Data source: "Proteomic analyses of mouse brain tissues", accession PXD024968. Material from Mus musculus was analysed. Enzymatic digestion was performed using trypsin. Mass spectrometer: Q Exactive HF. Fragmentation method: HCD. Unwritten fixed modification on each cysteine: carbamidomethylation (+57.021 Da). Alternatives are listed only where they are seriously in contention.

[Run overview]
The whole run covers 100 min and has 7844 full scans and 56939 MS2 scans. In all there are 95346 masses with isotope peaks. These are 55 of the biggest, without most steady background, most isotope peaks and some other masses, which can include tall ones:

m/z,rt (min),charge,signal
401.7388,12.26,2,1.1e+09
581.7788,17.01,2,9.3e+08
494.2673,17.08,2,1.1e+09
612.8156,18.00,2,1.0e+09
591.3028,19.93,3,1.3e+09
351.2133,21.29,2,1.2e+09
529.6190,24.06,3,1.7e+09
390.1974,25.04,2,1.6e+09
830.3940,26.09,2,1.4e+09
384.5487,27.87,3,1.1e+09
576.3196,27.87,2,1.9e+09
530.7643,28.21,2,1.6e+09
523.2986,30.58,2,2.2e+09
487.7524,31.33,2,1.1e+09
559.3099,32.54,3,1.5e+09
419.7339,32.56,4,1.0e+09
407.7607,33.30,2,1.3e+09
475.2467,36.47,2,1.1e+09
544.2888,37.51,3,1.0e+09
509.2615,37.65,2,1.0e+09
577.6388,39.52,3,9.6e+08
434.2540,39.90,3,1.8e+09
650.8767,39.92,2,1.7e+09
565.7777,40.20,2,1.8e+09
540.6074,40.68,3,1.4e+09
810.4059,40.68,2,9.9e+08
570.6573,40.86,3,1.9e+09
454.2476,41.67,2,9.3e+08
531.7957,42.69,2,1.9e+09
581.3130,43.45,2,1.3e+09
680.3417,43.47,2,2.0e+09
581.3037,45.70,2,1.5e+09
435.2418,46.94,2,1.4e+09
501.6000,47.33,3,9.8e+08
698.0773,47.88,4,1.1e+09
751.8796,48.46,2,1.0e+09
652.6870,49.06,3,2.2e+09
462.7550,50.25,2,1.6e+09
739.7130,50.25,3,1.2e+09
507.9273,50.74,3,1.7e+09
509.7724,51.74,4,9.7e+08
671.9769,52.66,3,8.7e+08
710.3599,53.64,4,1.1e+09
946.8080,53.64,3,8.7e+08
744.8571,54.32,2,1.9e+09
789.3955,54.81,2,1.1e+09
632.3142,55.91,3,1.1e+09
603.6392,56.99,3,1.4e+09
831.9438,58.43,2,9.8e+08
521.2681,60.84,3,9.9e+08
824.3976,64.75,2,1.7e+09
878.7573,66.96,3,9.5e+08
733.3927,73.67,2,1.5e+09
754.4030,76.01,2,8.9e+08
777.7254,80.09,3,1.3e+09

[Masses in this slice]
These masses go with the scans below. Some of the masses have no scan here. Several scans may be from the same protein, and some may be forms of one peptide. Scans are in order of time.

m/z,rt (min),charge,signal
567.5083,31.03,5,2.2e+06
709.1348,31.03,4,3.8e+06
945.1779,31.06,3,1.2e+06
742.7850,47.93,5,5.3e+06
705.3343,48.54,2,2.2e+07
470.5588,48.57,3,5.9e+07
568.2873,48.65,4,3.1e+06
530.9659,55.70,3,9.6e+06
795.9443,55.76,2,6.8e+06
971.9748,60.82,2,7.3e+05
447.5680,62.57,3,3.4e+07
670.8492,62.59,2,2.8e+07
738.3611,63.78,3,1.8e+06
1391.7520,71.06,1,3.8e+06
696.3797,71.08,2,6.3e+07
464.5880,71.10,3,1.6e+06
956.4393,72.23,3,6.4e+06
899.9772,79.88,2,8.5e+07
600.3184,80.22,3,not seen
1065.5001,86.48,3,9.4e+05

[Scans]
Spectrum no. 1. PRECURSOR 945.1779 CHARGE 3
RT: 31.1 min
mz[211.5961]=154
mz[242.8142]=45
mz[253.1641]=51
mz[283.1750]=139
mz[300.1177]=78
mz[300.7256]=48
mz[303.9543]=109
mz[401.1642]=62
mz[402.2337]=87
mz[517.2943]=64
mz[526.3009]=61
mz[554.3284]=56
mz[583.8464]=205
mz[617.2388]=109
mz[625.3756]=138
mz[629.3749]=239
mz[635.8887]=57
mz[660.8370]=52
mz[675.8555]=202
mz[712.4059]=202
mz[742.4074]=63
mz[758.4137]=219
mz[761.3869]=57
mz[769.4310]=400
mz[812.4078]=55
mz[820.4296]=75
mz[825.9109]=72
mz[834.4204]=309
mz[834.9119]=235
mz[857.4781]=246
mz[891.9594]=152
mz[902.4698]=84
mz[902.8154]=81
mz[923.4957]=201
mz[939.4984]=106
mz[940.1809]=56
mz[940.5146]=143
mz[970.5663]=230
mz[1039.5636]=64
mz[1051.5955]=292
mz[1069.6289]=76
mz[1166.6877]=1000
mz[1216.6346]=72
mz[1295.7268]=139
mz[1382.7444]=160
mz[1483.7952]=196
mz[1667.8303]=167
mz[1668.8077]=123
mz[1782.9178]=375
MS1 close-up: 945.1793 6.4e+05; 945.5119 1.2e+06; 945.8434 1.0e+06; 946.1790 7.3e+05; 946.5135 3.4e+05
Peak assignments:
402.23 → y4
629.37 → y6 +AR
758.41 → y7 +E
857.48 → y8 +V
970.57 → y9 +L
1069.63 → y10 +V
1166.69 → y11 +P
583.85 → y11^2+
1295.73 → y12 +E
1382.74 → y13 +S
1483.80 → y14 +T
742.41 → y14^2+
1782.92 → y17 +PSD
891.96 → y17^2+
625.38 → b6
712.41 → b7 +S
769.43 → b8 +G
923.50 → b10 +PG
1051.60 → b11 +K
526.30 → b11^2+
675.86 → b14^2+ +PSD
1667.83 → b17 +TSE
834.42 → b17^2+
1216.63 → b24^2+
834.91 → y16-NH3^2+
253.16 → b2-NH3
517.29 → b11-H2O^2+
761.39 → b16-NH3^2+
825.91 → b17-NH3^2+
939.50 → p-NH3^3+
283.18 → int. PGK
300.12 → int. PSD
401.16 → int. PSDT
617.24 → int. PSDTSE
Match: IRAVNASGPGKPSDTSEPVLVEARPGTK
Confidence in the match: 0.99
Source protein: Myomesin 2 (Myom2, Q14BI5)

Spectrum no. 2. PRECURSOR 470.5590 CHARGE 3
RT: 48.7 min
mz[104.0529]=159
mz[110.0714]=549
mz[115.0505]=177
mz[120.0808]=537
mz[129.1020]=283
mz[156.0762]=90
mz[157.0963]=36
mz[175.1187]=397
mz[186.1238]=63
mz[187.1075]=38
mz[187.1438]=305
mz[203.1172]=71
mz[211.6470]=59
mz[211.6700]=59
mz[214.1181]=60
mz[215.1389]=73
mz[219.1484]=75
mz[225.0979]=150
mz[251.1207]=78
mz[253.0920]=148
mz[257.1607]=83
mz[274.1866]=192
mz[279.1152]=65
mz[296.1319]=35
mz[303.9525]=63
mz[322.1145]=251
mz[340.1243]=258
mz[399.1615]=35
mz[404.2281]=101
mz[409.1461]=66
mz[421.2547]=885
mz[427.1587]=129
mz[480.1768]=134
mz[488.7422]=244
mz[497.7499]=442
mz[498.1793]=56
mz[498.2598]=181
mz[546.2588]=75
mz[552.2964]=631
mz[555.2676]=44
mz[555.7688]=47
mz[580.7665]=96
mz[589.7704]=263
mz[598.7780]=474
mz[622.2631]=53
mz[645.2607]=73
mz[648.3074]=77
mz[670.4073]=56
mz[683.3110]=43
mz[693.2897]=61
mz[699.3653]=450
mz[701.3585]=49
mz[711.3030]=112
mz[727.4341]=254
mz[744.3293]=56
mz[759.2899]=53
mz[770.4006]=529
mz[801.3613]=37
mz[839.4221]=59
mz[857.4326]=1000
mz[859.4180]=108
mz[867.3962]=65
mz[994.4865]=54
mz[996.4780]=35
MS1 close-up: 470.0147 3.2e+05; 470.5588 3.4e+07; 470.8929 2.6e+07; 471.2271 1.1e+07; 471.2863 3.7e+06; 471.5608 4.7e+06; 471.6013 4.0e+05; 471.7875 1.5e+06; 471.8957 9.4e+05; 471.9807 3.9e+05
Peak assignments:
175.12 → y1 +R
274.19 → y2 +V
421.25 → y3 +F
552.30 → y4 +M
699.37 → y5 +F
770.40 → y6 +A
857.43 → y7 +S
994.49 → y8 +H
497.75 → y8^2+
555.27 → y9^2+ +D
598.78 → y10^2+ +S
648.31 → y11^2+ +V
115.05 → b2 +GG
214.12 → b3 +V
711.30 → b8
257.16 → y2-NH3
404.23 → y3-NH3
839.42 → y7-H2O
488.74 → y8-H2O^2+
546.26 → y9-H2O^2+
589.77 → y10-H2O^2+
622.26 → b7-H2O
693.29 → b8-H2O
186.12 → a3
683.31 → a8
129.10 → int. GV-CO
157.10 → int. GV
187.11 → int. VS
225.10 → int. HS
251.12 → int. FM-CO
253.09 → int. DH
279.12 → int. FM
322.11 → int. SDH-H2O
340.12 → int. SDH
427.16 → int. SDHS
104.05 → immonium M
110.07 → immonium H
120.08 → immonium F
555.77 → y9^2+ M+1
Match: GGVSDHSAFMFVR
Confidence in the match: 0.99
Source protein: Myomesin 2 (Myom2, Q14BI5)

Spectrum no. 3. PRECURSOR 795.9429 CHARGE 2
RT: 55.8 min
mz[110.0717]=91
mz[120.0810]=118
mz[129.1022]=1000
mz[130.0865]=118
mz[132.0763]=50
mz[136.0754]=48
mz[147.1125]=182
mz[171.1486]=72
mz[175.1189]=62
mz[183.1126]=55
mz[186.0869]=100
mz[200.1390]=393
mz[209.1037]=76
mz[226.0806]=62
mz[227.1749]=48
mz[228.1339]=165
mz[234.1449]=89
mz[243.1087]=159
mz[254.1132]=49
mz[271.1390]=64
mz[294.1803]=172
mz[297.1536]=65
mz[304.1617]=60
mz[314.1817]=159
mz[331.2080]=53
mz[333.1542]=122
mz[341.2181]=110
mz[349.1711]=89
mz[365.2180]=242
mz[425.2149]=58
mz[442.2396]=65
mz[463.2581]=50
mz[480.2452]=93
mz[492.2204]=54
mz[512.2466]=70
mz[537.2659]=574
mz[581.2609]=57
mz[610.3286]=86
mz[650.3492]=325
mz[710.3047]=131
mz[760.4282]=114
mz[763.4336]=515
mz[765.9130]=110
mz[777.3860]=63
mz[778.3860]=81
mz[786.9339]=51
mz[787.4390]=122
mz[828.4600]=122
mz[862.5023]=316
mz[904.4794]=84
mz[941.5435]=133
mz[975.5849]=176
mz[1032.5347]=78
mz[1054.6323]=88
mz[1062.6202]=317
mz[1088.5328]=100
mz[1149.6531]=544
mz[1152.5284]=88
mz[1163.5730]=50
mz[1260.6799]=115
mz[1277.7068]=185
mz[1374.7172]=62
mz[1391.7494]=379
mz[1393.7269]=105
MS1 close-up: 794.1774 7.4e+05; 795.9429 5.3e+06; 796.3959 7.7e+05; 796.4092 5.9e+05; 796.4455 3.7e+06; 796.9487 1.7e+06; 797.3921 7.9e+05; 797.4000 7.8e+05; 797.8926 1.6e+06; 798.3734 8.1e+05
Peak assignments:
147.11 → y1 +K
294.18 → y2 +F
365.22 → y3 +A
480.25 → y4 +D
537.27 → y5 +G
650.35 → y6 +I
763.43 → y7 +L
862.50 → y8 +V
975.58 → y9 +L
1062.62 → y10 +S
1149.65 → y11 +S
1277.71 → y12 +Q
1391.75 → y13 +N
760.43 → y14^2+ +K
200.14 → b2 +AK
314.18 → b3 +N
442.24 → b4 +Q
828.46 → b8
941.54 → b9 +L
1054.63 → b10 +I
129.10 → y1-H2O
130.09 → y1-NH3
1260.68 → y12-NH3
1374.72 → y13-NH3
183.11 → b2-NH3
297.15 → b3-NH3
425.21 → b4-NH3
512.25 → b5-NH3
786.93 → p-H2O^2+
787.44 → p-NH3^2+
227.17 → int. LI
243.11 → int. NQ
120.08 → immonium F
Match: AKNQSSLVLIGDAFK
Confidence in the match: 0.99
Source protein: Myomesin 2 (Myom2, Q14BI5)

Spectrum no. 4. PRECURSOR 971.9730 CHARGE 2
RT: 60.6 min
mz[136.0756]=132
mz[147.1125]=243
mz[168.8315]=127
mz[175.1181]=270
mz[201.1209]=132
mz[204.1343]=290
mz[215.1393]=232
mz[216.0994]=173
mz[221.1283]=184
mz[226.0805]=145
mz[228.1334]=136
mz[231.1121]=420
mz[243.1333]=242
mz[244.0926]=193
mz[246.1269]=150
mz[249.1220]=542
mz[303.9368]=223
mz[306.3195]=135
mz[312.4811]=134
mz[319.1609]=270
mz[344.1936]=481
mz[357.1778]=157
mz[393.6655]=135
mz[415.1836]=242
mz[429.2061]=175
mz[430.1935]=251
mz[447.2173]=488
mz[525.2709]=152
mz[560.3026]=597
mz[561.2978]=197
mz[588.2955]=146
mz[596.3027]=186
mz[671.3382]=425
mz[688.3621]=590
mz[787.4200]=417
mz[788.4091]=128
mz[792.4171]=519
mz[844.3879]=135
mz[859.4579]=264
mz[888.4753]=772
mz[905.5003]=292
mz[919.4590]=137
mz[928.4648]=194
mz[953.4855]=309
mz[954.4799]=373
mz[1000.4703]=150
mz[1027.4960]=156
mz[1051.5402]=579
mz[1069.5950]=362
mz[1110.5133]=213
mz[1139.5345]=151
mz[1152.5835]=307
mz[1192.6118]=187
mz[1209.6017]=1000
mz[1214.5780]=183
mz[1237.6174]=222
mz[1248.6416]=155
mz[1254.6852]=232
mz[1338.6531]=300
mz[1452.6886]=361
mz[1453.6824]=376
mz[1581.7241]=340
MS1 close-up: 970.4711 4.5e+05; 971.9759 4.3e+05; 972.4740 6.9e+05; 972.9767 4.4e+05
Peak assignments:
147.11 → y1 +K
204.13 → y2 +G
319.16 → y3 +D
447.22 → y4 +Q
560.30 → y5 +I
688.36 → y6 +Q
787.42 → y7 +V
888.48 → y8 +T
1051.54 → y9 +Y
1152.58 → y10 +T
1209.60 → y11 +G
1338.65 → y12 +E
1452.69 → y13 +N
1581.72 → y14 +E
249.12 → b2 +FT
429.21 → y4-H2O
430.19 → y4-NH3
671.34 → y6-NH3
596.30 → y11-H2O^2+
231.11 → b2-H2O
344.19 → b3-H2O
221.13 → a2
201.12 → int. TV
215.14 → int. TI
216.10 → int. EN-CO
226.08 → int. EN-H2O
228.13 → int. VQ
243.13 → int. IE
244.09 → int. EN
357.18 → int. IEN
136.08 → immonium Y
1453.68 → y13 M+1
Match: FTIENEGTYTVQIQDGK
Confidence in the match: 0.99
Source protein: Myomesin 2 (Myom2, Q14BI5)

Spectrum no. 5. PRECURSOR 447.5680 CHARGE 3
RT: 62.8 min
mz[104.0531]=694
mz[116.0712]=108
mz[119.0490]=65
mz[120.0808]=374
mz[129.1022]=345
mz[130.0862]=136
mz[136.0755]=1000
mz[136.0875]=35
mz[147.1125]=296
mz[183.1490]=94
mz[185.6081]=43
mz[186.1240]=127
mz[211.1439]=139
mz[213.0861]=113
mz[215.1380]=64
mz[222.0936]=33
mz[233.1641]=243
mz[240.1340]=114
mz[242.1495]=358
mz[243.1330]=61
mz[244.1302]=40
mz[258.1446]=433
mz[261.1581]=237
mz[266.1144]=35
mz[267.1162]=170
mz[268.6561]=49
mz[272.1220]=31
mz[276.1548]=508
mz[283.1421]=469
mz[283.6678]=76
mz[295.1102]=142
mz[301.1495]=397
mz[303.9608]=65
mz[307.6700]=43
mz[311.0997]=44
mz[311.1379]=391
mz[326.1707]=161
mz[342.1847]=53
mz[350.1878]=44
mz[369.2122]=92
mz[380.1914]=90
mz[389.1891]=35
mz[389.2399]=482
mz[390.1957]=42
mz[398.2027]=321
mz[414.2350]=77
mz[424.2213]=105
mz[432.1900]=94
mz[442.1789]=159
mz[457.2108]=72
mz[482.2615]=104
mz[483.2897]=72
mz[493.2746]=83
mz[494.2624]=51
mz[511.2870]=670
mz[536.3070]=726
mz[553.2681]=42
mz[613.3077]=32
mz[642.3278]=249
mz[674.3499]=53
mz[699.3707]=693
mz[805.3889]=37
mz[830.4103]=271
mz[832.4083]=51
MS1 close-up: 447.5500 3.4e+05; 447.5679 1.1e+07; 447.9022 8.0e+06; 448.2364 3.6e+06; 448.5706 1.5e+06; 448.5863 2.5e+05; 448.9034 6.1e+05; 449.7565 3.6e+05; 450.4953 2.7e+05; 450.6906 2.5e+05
Peak assignments:
147.11 → y1 +K
276.15 → y2 +E
389.24 → y3 +I
536.31 → y4 +F
268.66 → y4^2+
699.37 → y5 +Y
350.19 → y5^2+
830.41 → y6 +M
186.12 → b2 +GK
301.15 → b3 +D
398.20 → b4 +P
511.29 → b5 +L
642.33 → b6 +M
805.39 → b7 +Y
129.10 → y1-H2O
130.09 → y1-NH3
258.14 → y2-H2O
283.14 → b3-H2O
380.19 → b4-H2O
493.27 → b5-H2O
494.26 → b5-NH3
483.29 → a5
183.15 → int. PL-CO
211.14 → int. PL
213.09 → int. DP
215.14 → int. IE-CO
233.16 → int. FI-CO
243.13 → int. IE
244.13 → int. KD
261.16 → int. FI
267.12 → int. MY-CO
295.11 → int. MY
311.14 → int. YF
326.17 → int. DPL
342.18 → int. PLM
424.22 → int. YFI
442.18 → int. MYF
457.21 → int. DPLM
553.27 → int. YFIE
104.05 → immonium M
120.08 → immonium F
136.08 → immonium Y
Match: GKDPLMYFIEK
Confidence in the match: 0.99
Source protein: Myomesin 2 (Myom2, Q14BI5)

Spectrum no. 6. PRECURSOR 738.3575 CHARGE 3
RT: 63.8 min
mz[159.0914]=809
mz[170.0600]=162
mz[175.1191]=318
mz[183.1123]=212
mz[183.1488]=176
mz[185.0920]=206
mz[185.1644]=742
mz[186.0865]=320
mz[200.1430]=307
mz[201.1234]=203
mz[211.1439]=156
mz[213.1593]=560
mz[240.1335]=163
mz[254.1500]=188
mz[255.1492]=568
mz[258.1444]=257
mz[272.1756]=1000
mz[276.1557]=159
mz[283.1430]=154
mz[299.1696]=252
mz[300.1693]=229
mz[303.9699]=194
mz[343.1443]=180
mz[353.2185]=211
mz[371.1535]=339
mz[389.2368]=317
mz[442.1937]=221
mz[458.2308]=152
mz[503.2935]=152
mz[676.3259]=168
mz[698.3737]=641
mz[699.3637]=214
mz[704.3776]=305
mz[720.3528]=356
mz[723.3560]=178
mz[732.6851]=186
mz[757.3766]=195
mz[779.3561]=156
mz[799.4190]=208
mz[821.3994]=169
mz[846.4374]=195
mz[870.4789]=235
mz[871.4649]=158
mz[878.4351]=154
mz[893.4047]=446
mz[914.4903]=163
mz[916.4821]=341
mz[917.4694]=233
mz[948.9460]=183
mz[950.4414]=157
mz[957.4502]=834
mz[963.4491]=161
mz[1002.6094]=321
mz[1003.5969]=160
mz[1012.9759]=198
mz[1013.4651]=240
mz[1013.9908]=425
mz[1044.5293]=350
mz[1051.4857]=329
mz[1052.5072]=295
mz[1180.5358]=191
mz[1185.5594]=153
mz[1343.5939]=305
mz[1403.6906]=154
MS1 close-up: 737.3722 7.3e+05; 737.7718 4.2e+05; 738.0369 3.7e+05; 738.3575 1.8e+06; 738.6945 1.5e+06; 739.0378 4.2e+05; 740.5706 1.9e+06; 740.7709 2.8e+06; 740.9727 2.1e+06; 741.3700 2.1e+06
Peak assignments:
276.16 → y2 +EK
389.24 → y3 +L
698.37 → y6 +PPD
799.42 → y7 +T
950.44 → y8 +E[Cation:Na]
1051.49 → y9 +T
1180.54 → y10 +E
1343.59 → y11 +Y
893.40 → y15^2+
957.45 → y16^2+ +K
1013.99 → y17^2+ +L
676.33 → y17^3+
300.17 → b2 +WL
757.38 → b6
870.48 → b7 +L
258.14 → y2-H2O
948.95 → y16-NH3^2+
272.18 → a2
732.69 → p-NH3^3+
159.09 → immonium W
Match: WLKDDVLYETETPPDLEK with a sodium ion in place of a proton (+21.982 Da) (unlocalised)
Confidence in the match: 0.90
Source protein: Myomesin 2 (Myom2, Q14BI5)

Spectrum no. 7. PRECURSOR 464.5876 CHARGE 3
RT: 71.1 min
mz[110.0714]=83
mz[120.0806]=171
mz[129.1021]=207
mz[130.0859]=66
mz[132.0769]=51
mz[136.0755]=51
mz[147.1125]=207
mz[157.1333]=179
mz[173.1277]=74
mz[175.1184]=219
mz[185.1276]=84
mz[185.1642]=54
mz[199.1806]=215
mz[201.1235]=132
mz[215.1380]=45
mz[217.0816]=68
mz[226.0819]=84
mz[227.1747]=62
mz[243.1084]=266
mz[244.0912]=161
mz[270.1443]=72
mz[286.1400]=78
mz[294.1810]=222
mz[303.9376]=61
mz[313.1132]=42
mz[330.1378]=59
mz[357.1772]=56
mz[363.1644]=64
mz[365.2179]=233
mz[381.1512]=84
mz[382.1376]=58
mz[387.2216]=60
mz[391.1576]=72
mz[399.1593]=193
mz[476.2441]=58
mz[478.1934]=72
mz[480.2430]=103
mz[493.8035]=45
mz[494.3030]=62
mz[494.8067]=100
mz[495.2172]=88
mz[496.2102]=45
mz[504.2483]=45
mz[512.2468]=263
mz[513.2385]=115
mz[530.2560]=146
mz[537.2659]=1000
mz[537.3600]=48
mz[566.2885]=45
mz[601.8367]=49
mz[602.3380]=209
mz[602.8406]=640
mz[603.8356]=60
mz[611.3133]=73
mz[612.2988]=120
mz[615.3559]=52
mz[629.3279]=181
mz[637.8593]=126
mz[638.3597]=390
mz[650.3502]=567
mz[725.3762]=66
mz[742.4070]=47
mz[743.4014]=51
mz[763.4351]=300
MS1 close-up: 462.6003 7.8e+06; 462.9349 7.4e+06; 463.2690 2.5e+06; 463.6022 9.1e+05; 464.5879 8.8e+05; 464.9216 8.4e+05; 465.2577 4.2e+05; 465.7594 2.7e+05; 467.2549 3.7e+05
Compared with scan 3, the neutral mass is about 199.13 Da lighter. Shared peaks include that scan's y1, y2, y3, y4, y5, y6 and y7. Moved by the same mass: scan 3's b4 to 243.11 (b2 here), b8 to 629.33 (b6 here), b9 to 742.41 (b7 here).
Peak assignments:
147.11 → y1 +K
294.18 → y2 +F
365.22 → y3 +A
480.24 → y4 +D
537.27 → y5 +G
650.35 → y6 +I
763.44 → y7 +L
243.11 → b2 +NQ
330.14 → b3 +S
530.26 → b5 +SL
629.33 → b6 +V
742.41 → b7 +L
129.10 → y1-H2O
130.09 → y1-NH3
226.08 → b2-NH3
313.11 → b3-NH3
399.16 → b4-H2O
512.25 → b5-H2O
611.31 → b6-H2O
612.30 → b6-NH3
725.38 → b7-NH3
173.13 → int. SL-CO
199.18 → int. LI-CO
201.12 → int. SL
227.17 → int. LI
244.09 → int. GDA
286.14 → int. IGD
357.18 → int. IGDA
387.22 → int. SSLV
391.16 → int. GDAF
120.08 → immonium F
Match: NQSSLVLIGDAFK
Confidence in the match: 0.99
Source protein: Myomesin 2 (Myom2, Q14BI5)

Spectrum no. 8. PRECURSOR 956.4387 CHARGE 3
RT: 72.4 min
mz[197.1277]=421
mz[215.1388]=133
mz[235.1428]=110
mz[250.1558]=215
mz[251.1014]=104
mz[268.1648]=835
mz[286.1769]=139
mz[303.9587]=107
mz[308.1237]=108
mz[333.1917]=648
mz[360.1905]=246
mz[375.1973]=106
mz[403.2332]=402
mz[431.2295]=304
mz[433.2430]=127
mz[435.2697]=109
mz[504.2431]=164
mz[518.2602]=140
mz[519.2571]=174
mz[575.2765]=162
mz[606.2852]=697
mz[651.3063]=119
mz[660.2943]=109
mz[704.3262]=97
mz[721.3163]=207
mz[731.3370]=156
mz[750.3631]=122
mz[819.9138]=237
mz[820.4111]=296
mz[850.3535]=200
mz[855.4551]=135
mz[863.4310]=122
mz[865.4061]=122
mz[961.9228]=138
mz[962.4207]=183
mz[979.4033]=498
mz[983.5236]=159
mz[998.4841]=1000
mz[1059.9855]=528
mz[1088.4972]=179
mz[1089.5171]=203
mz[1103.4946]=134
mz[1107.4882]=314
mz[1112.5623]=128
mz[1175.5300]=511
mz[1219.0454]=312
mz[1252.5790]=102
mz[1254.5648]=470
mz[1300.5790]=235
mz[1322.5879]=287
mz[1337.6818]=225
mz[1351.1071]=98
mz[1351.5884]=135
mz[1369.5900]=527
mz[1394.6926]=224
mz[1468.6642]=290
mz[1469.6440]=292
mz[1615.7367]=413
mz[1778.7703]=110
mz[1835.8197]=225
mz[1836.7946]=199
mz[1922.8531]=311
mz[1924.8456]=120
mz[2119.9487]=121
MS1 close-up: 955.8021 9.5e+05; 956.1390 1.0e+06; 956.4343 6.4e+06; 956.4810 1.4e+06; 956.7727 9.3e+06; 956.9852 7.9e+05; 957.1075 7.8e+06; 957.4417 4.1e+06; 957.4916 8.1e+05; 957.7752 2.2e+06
Peak assignments:
333.19 → y2 +WK
519.26 → y4 +GE
606.29 → y5 +S
721.32 → y6 +D
850.35 → y7 +E
979.40 → y8 +E
1107.49 → y9 +K
1254.56 → y10 +F
1369.59 → y11 +D
1468.66 → y12 +V
1615.74 → y13 +F
1778.77 → y14 +Y
1835.82 → y15 +G
1922.85 → y16 +S
961.92 → y16^2+
1059.99 → y18^2+ +PV
1103.49 → y19^2+ +S
1175.53 → y21^2+ +GS
1219.05 → y22^2+ +S
1300.58 → y23^2+ +Y
268.16 → b3 +APV
431.23 → b4 +Y
518.26 → b5 +S
575.28 → b6 +G
1089.52 → b12
1252.58 → b13 +Y
1351.59 → y11-H2O
250.16 → b3-H2O
731.34 → b8-H2O
403.23 → a4
197.13 → int. PV
251.10 → int. YS
308.12 → int. YSG
360.19 → int. PVY
504.24 → int. PVYSG
962.42 → y16^2+ M+1
Match: APVYSGSSPVSGYFVDFKEEDSGEWK
Confidence in the match: 0.99
Source protein: Myomesin 2 (Myom2, Q14BI5)

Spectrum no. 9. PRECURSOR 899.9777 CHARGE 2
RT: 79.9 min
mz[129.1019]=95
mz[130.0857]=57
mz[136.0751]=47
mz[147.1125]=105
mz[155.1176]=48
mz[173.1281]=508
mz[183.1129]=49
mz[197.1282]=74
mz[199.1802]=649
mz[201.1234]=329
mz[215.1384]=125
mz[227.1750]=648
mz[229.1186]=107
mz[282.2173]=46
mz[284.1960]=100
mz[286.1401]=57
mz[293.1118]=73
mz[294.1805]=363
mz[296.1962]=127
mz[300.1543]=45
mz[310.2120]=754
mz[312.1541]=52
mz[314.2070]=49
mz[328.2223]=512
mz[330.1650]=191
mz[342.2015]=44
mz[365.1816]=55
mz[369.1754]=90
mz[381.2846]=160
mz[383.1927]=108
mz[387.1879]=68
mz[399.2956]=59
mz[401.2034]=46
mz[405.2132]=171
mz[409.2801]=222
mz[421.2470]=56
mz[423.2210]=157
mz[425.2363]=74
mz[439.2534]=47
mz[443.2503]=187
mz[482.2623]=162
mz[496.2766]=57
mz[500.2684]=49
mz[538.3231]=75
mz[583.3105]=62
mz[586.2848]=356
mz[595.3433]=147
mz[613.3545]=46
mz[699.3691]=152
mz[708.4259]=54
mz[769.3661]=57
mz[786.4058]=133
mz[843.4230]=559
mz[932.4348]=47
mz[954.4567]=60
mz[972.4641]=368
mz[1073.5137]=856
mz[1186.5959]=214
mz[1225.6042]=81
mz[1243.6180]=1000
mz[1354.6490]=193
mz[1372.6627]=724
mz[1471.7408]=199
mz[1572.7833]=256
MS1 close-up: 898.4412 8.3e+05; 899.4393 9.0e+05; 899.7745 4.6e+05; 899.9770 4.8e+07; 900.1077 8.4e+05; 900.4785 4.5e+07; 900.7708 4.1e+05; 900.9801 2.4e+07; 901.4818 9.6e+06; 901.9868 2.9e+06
Peak assignments:
147.11 → y1 +K
294.18 → y2 +F
423.22 → y3 +E
586.28 → y4 +Y
699.37 → y5 +L
786.41 → y6 +S
843.42 → y7 +G
972.46 → y8 +E
1073.51 → y9 +T
1186.60 → y10 +L
1243.62 → y11 +G
1372.66 → y12 +E
1471.74 → y13 +V
1572.78 → y14 +T
227.18 → b2 +IL
328.22 → b3 +T
613.35 → b6 +VEG
129.10 → y1-H2O
130.09 → y1-NH3
405.21 → y3-H2O
954.46 → y8-H2O
1225.60 → y11-H2O
1354.65 → y12-H2O
310.21 → b3-H2O
409.28 → b4-H2O
538.32 → b5-H2O
595.34 → b6-H2O
708.43 → b7-H2O
199.18 → a2
173.13 → int. TV-CO
183.11 → int. TV-H2O
197.13 → int. LT-H2O
201.12 → int. TV
215.14 → int. LT
229.12 → int. VE
286.14 → int. VEG
293.11 → int. YE
296.20 → int. LTV-H2O
300.15 → int. EGL
312.15 → int. TVE-H2O
314.21 → int. LTV
330.17 → int. TVE
387.19 → int. TVEG
401.20 → int. EGLT
443.25 → int. LTVE
136.08 → immonium Y
Match: ILTVEGLTEGSLYEFK
Confidence in the match: 0.99
Source protein: Myomesin 2 (Myom2, Q14BI5)

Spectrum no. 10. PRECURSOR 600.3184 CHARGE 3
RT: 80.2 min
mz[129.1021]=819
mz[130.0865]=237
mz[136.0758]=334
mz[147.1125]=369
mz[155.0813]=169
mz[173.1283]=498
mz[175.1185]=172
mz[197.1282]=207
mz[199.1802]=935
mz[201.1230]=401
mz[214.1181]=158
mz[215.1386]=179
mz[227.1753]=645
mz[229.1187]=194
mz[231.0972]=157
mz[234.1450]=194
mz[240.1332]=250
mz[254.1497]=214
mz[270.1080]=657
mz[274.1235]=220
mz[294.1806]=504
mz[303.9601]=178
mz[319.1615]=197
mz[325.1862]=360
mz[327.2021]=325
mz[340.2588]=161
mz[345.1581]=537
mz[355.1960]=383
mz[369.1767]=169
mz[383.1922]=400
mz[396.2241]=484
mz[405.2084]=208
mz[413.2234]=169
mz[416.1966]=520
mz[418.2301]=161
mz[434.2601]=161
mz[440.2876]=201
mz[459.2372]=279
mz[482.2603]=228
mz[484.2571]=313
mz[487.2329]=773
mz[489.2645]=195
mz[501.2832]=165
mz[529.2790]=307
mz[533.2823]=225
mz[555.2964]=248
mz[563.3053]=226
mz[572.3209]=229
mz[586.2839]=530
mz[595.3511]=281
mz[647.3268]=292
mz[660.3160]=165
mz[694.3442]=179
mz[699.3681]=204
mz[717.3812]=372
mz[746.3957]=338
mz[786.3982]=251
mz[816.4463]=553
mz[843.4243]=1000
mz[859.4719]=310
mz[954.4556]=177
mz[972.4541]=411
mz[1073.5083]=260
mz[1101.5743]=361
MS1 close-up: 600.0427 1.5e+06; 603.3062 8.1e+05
Same neutral mass as scan 9, in a different charge state and at about the same time. Recurring here: scan 9's y1, y2, y4, y5, y6, y7, y8 and y9.
Peak assignments:
147.11 → y1 +K
294.18 → y2 +F
586.28 → y4 +YE
699.37 → y5 +L
786.40 → y6 +S
843.42 → y7 +G
972.45 → y8 +E
1073.51 → y9 +T
227.18 → b2 +IL
129.10 → y1-H2O
130.09 → y1-NH3
405.21 → y3-H2O
954.46 → y8-H2O
595.35 → b6-H2O
199.18 → a2
136.08 → immonium Y
Match: ILTVEGLTEGSLYEFK
Confidence in the match: 0.99
Source protein: Myomesin 2 (Myom2, Q14BI5)

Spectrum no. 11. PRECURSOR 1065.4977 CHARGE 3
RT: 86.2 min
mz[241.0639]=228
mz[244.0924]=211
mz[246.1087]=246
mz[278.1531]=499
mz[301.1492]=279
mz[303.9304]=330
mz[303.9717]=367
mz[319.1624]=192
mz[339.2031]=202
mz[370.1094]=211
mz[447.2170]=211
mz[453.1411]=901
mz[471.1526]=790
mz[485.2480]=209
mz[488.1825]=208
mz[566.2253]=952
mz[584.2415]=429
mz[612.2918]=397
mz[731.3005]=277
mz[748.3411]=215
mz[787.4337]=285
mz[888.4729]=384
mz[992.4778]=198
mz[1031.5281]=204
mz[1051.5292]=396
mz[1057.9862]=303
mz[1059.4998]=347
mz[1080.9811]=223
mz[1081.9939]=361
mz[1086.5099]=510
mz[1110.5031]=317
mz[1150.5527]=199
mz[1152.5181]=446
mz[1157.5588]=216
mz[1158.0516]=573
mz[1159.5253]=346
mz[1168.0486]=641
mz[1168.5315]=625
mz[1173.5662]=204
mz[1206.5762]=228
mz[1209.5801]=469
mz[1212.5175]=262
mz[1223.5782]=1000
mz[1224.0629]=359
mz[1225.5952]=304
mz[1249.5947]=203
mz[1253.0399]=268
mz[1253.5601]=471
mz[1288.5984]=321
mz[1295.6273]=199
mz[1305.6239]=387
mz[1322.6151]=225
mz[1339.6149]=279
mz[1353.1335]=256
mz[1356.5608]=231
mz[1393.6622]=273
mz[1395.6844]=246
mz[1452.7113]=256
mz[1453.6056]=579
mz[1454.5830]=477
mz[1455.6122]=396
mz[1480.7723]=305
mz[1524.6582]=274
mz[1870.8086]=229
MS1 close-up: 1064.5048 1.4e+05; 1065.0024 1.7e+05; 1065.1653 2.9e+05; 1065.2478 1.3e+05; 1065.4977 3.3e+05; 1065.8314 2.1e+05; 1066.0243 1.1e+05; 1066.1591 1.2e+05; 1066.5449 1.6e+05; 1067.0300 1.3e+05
Peak assignments:
319.16 → y3 +DGK
447.22 → y4 +Q
787.43 → y7 +VQI
888.47 → y8 +T
1051.53 → y9 +Y
1173.57 → y20^2+
1288.60 → y22^2+ +MV
1353.13 → y23^2+ +E
246.11 → b3 +STG
1524.66 → b27^2+
301.15 → y3-H2O
1059.50 → p-H2O^3+
Match: STGMIEMVMDRFTIEN[Deamidated]EGTYTVQIQDGK
Confidence in the match: 0.40
Other candidates: other (confidence 0.60)
Source protein: Myomesin 2 (Myom2, Q14BI5), if the peptide is right

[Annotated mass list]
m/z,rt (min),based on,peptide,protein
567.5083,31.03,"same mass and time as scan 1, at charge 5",IRAVNASGPGKPSDTSEPVLVEARPGTK,Myom2
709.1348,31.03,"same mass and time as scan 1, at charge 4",IRAVNASGPGKPSDTSEPVLVEARPGTK,Myom2
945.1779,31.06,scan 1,IRAVNASGPGKPSDTSEPVLVEARPGTK,Myom2
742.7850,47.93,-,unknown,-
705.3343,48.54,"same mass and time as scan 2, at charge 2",GGVSDHSAFMFVR,Myom2
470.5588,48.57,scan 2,GGVSDHSAFMFVR,Myom2
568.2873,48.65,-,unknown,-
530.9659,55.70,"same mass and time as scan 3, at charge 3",AKNQSSLVLIGDAFK,Myom2
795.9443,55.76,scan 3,AKNQSSLVLIGDAFK,Myom2
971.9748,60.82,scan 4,FTIENEGTYTVQIQDGK,Myom2
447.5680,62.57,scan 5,GKDPLMYFIEK,Myom2
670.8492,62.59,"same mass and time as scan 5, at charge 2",GKDPLMYFIEK,Myom2
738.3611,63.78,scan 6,WLKDDVLYETETPPDLEK with a sodium ion in place of a proton (+21.982 Da); the site is not settled,Myom2
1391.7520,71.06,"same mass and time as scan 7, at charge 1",NQSSLVLIGDAFK,Myom2
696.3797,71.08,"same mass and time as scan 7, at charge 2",NQSSLVLIGDAFK,Myom2
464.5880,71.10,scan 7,NQSSLVLIGDAFK,Myom2
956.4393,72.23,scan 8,APVYSGSSPVSGYFVDFKEEDSGEWK,Myom2
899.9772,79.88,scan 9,ILTVEGLTEGSLYEFK,Myom2
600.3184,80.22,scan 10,ILTVEGLTEGSLYEFK,Myom2
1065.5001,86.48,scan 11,STGMIEMVMDRFTIEN[Deamidated]EGTYTVQIQDGK (only a guess),"Myom2, if the peptide is right"

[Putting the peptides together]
- Scans 1, 2, 3, 4, 5, 6, 7, 8, 9 and 10: 9 peptides of Myomesin 2 (Myom2, Q14BI5). These scans cover residues 361-373, 538-548, 769-784, 835-860, 887-914, 1080-1111 and 1163-1180 of its 1463 residues. Scan 11 may belong here too.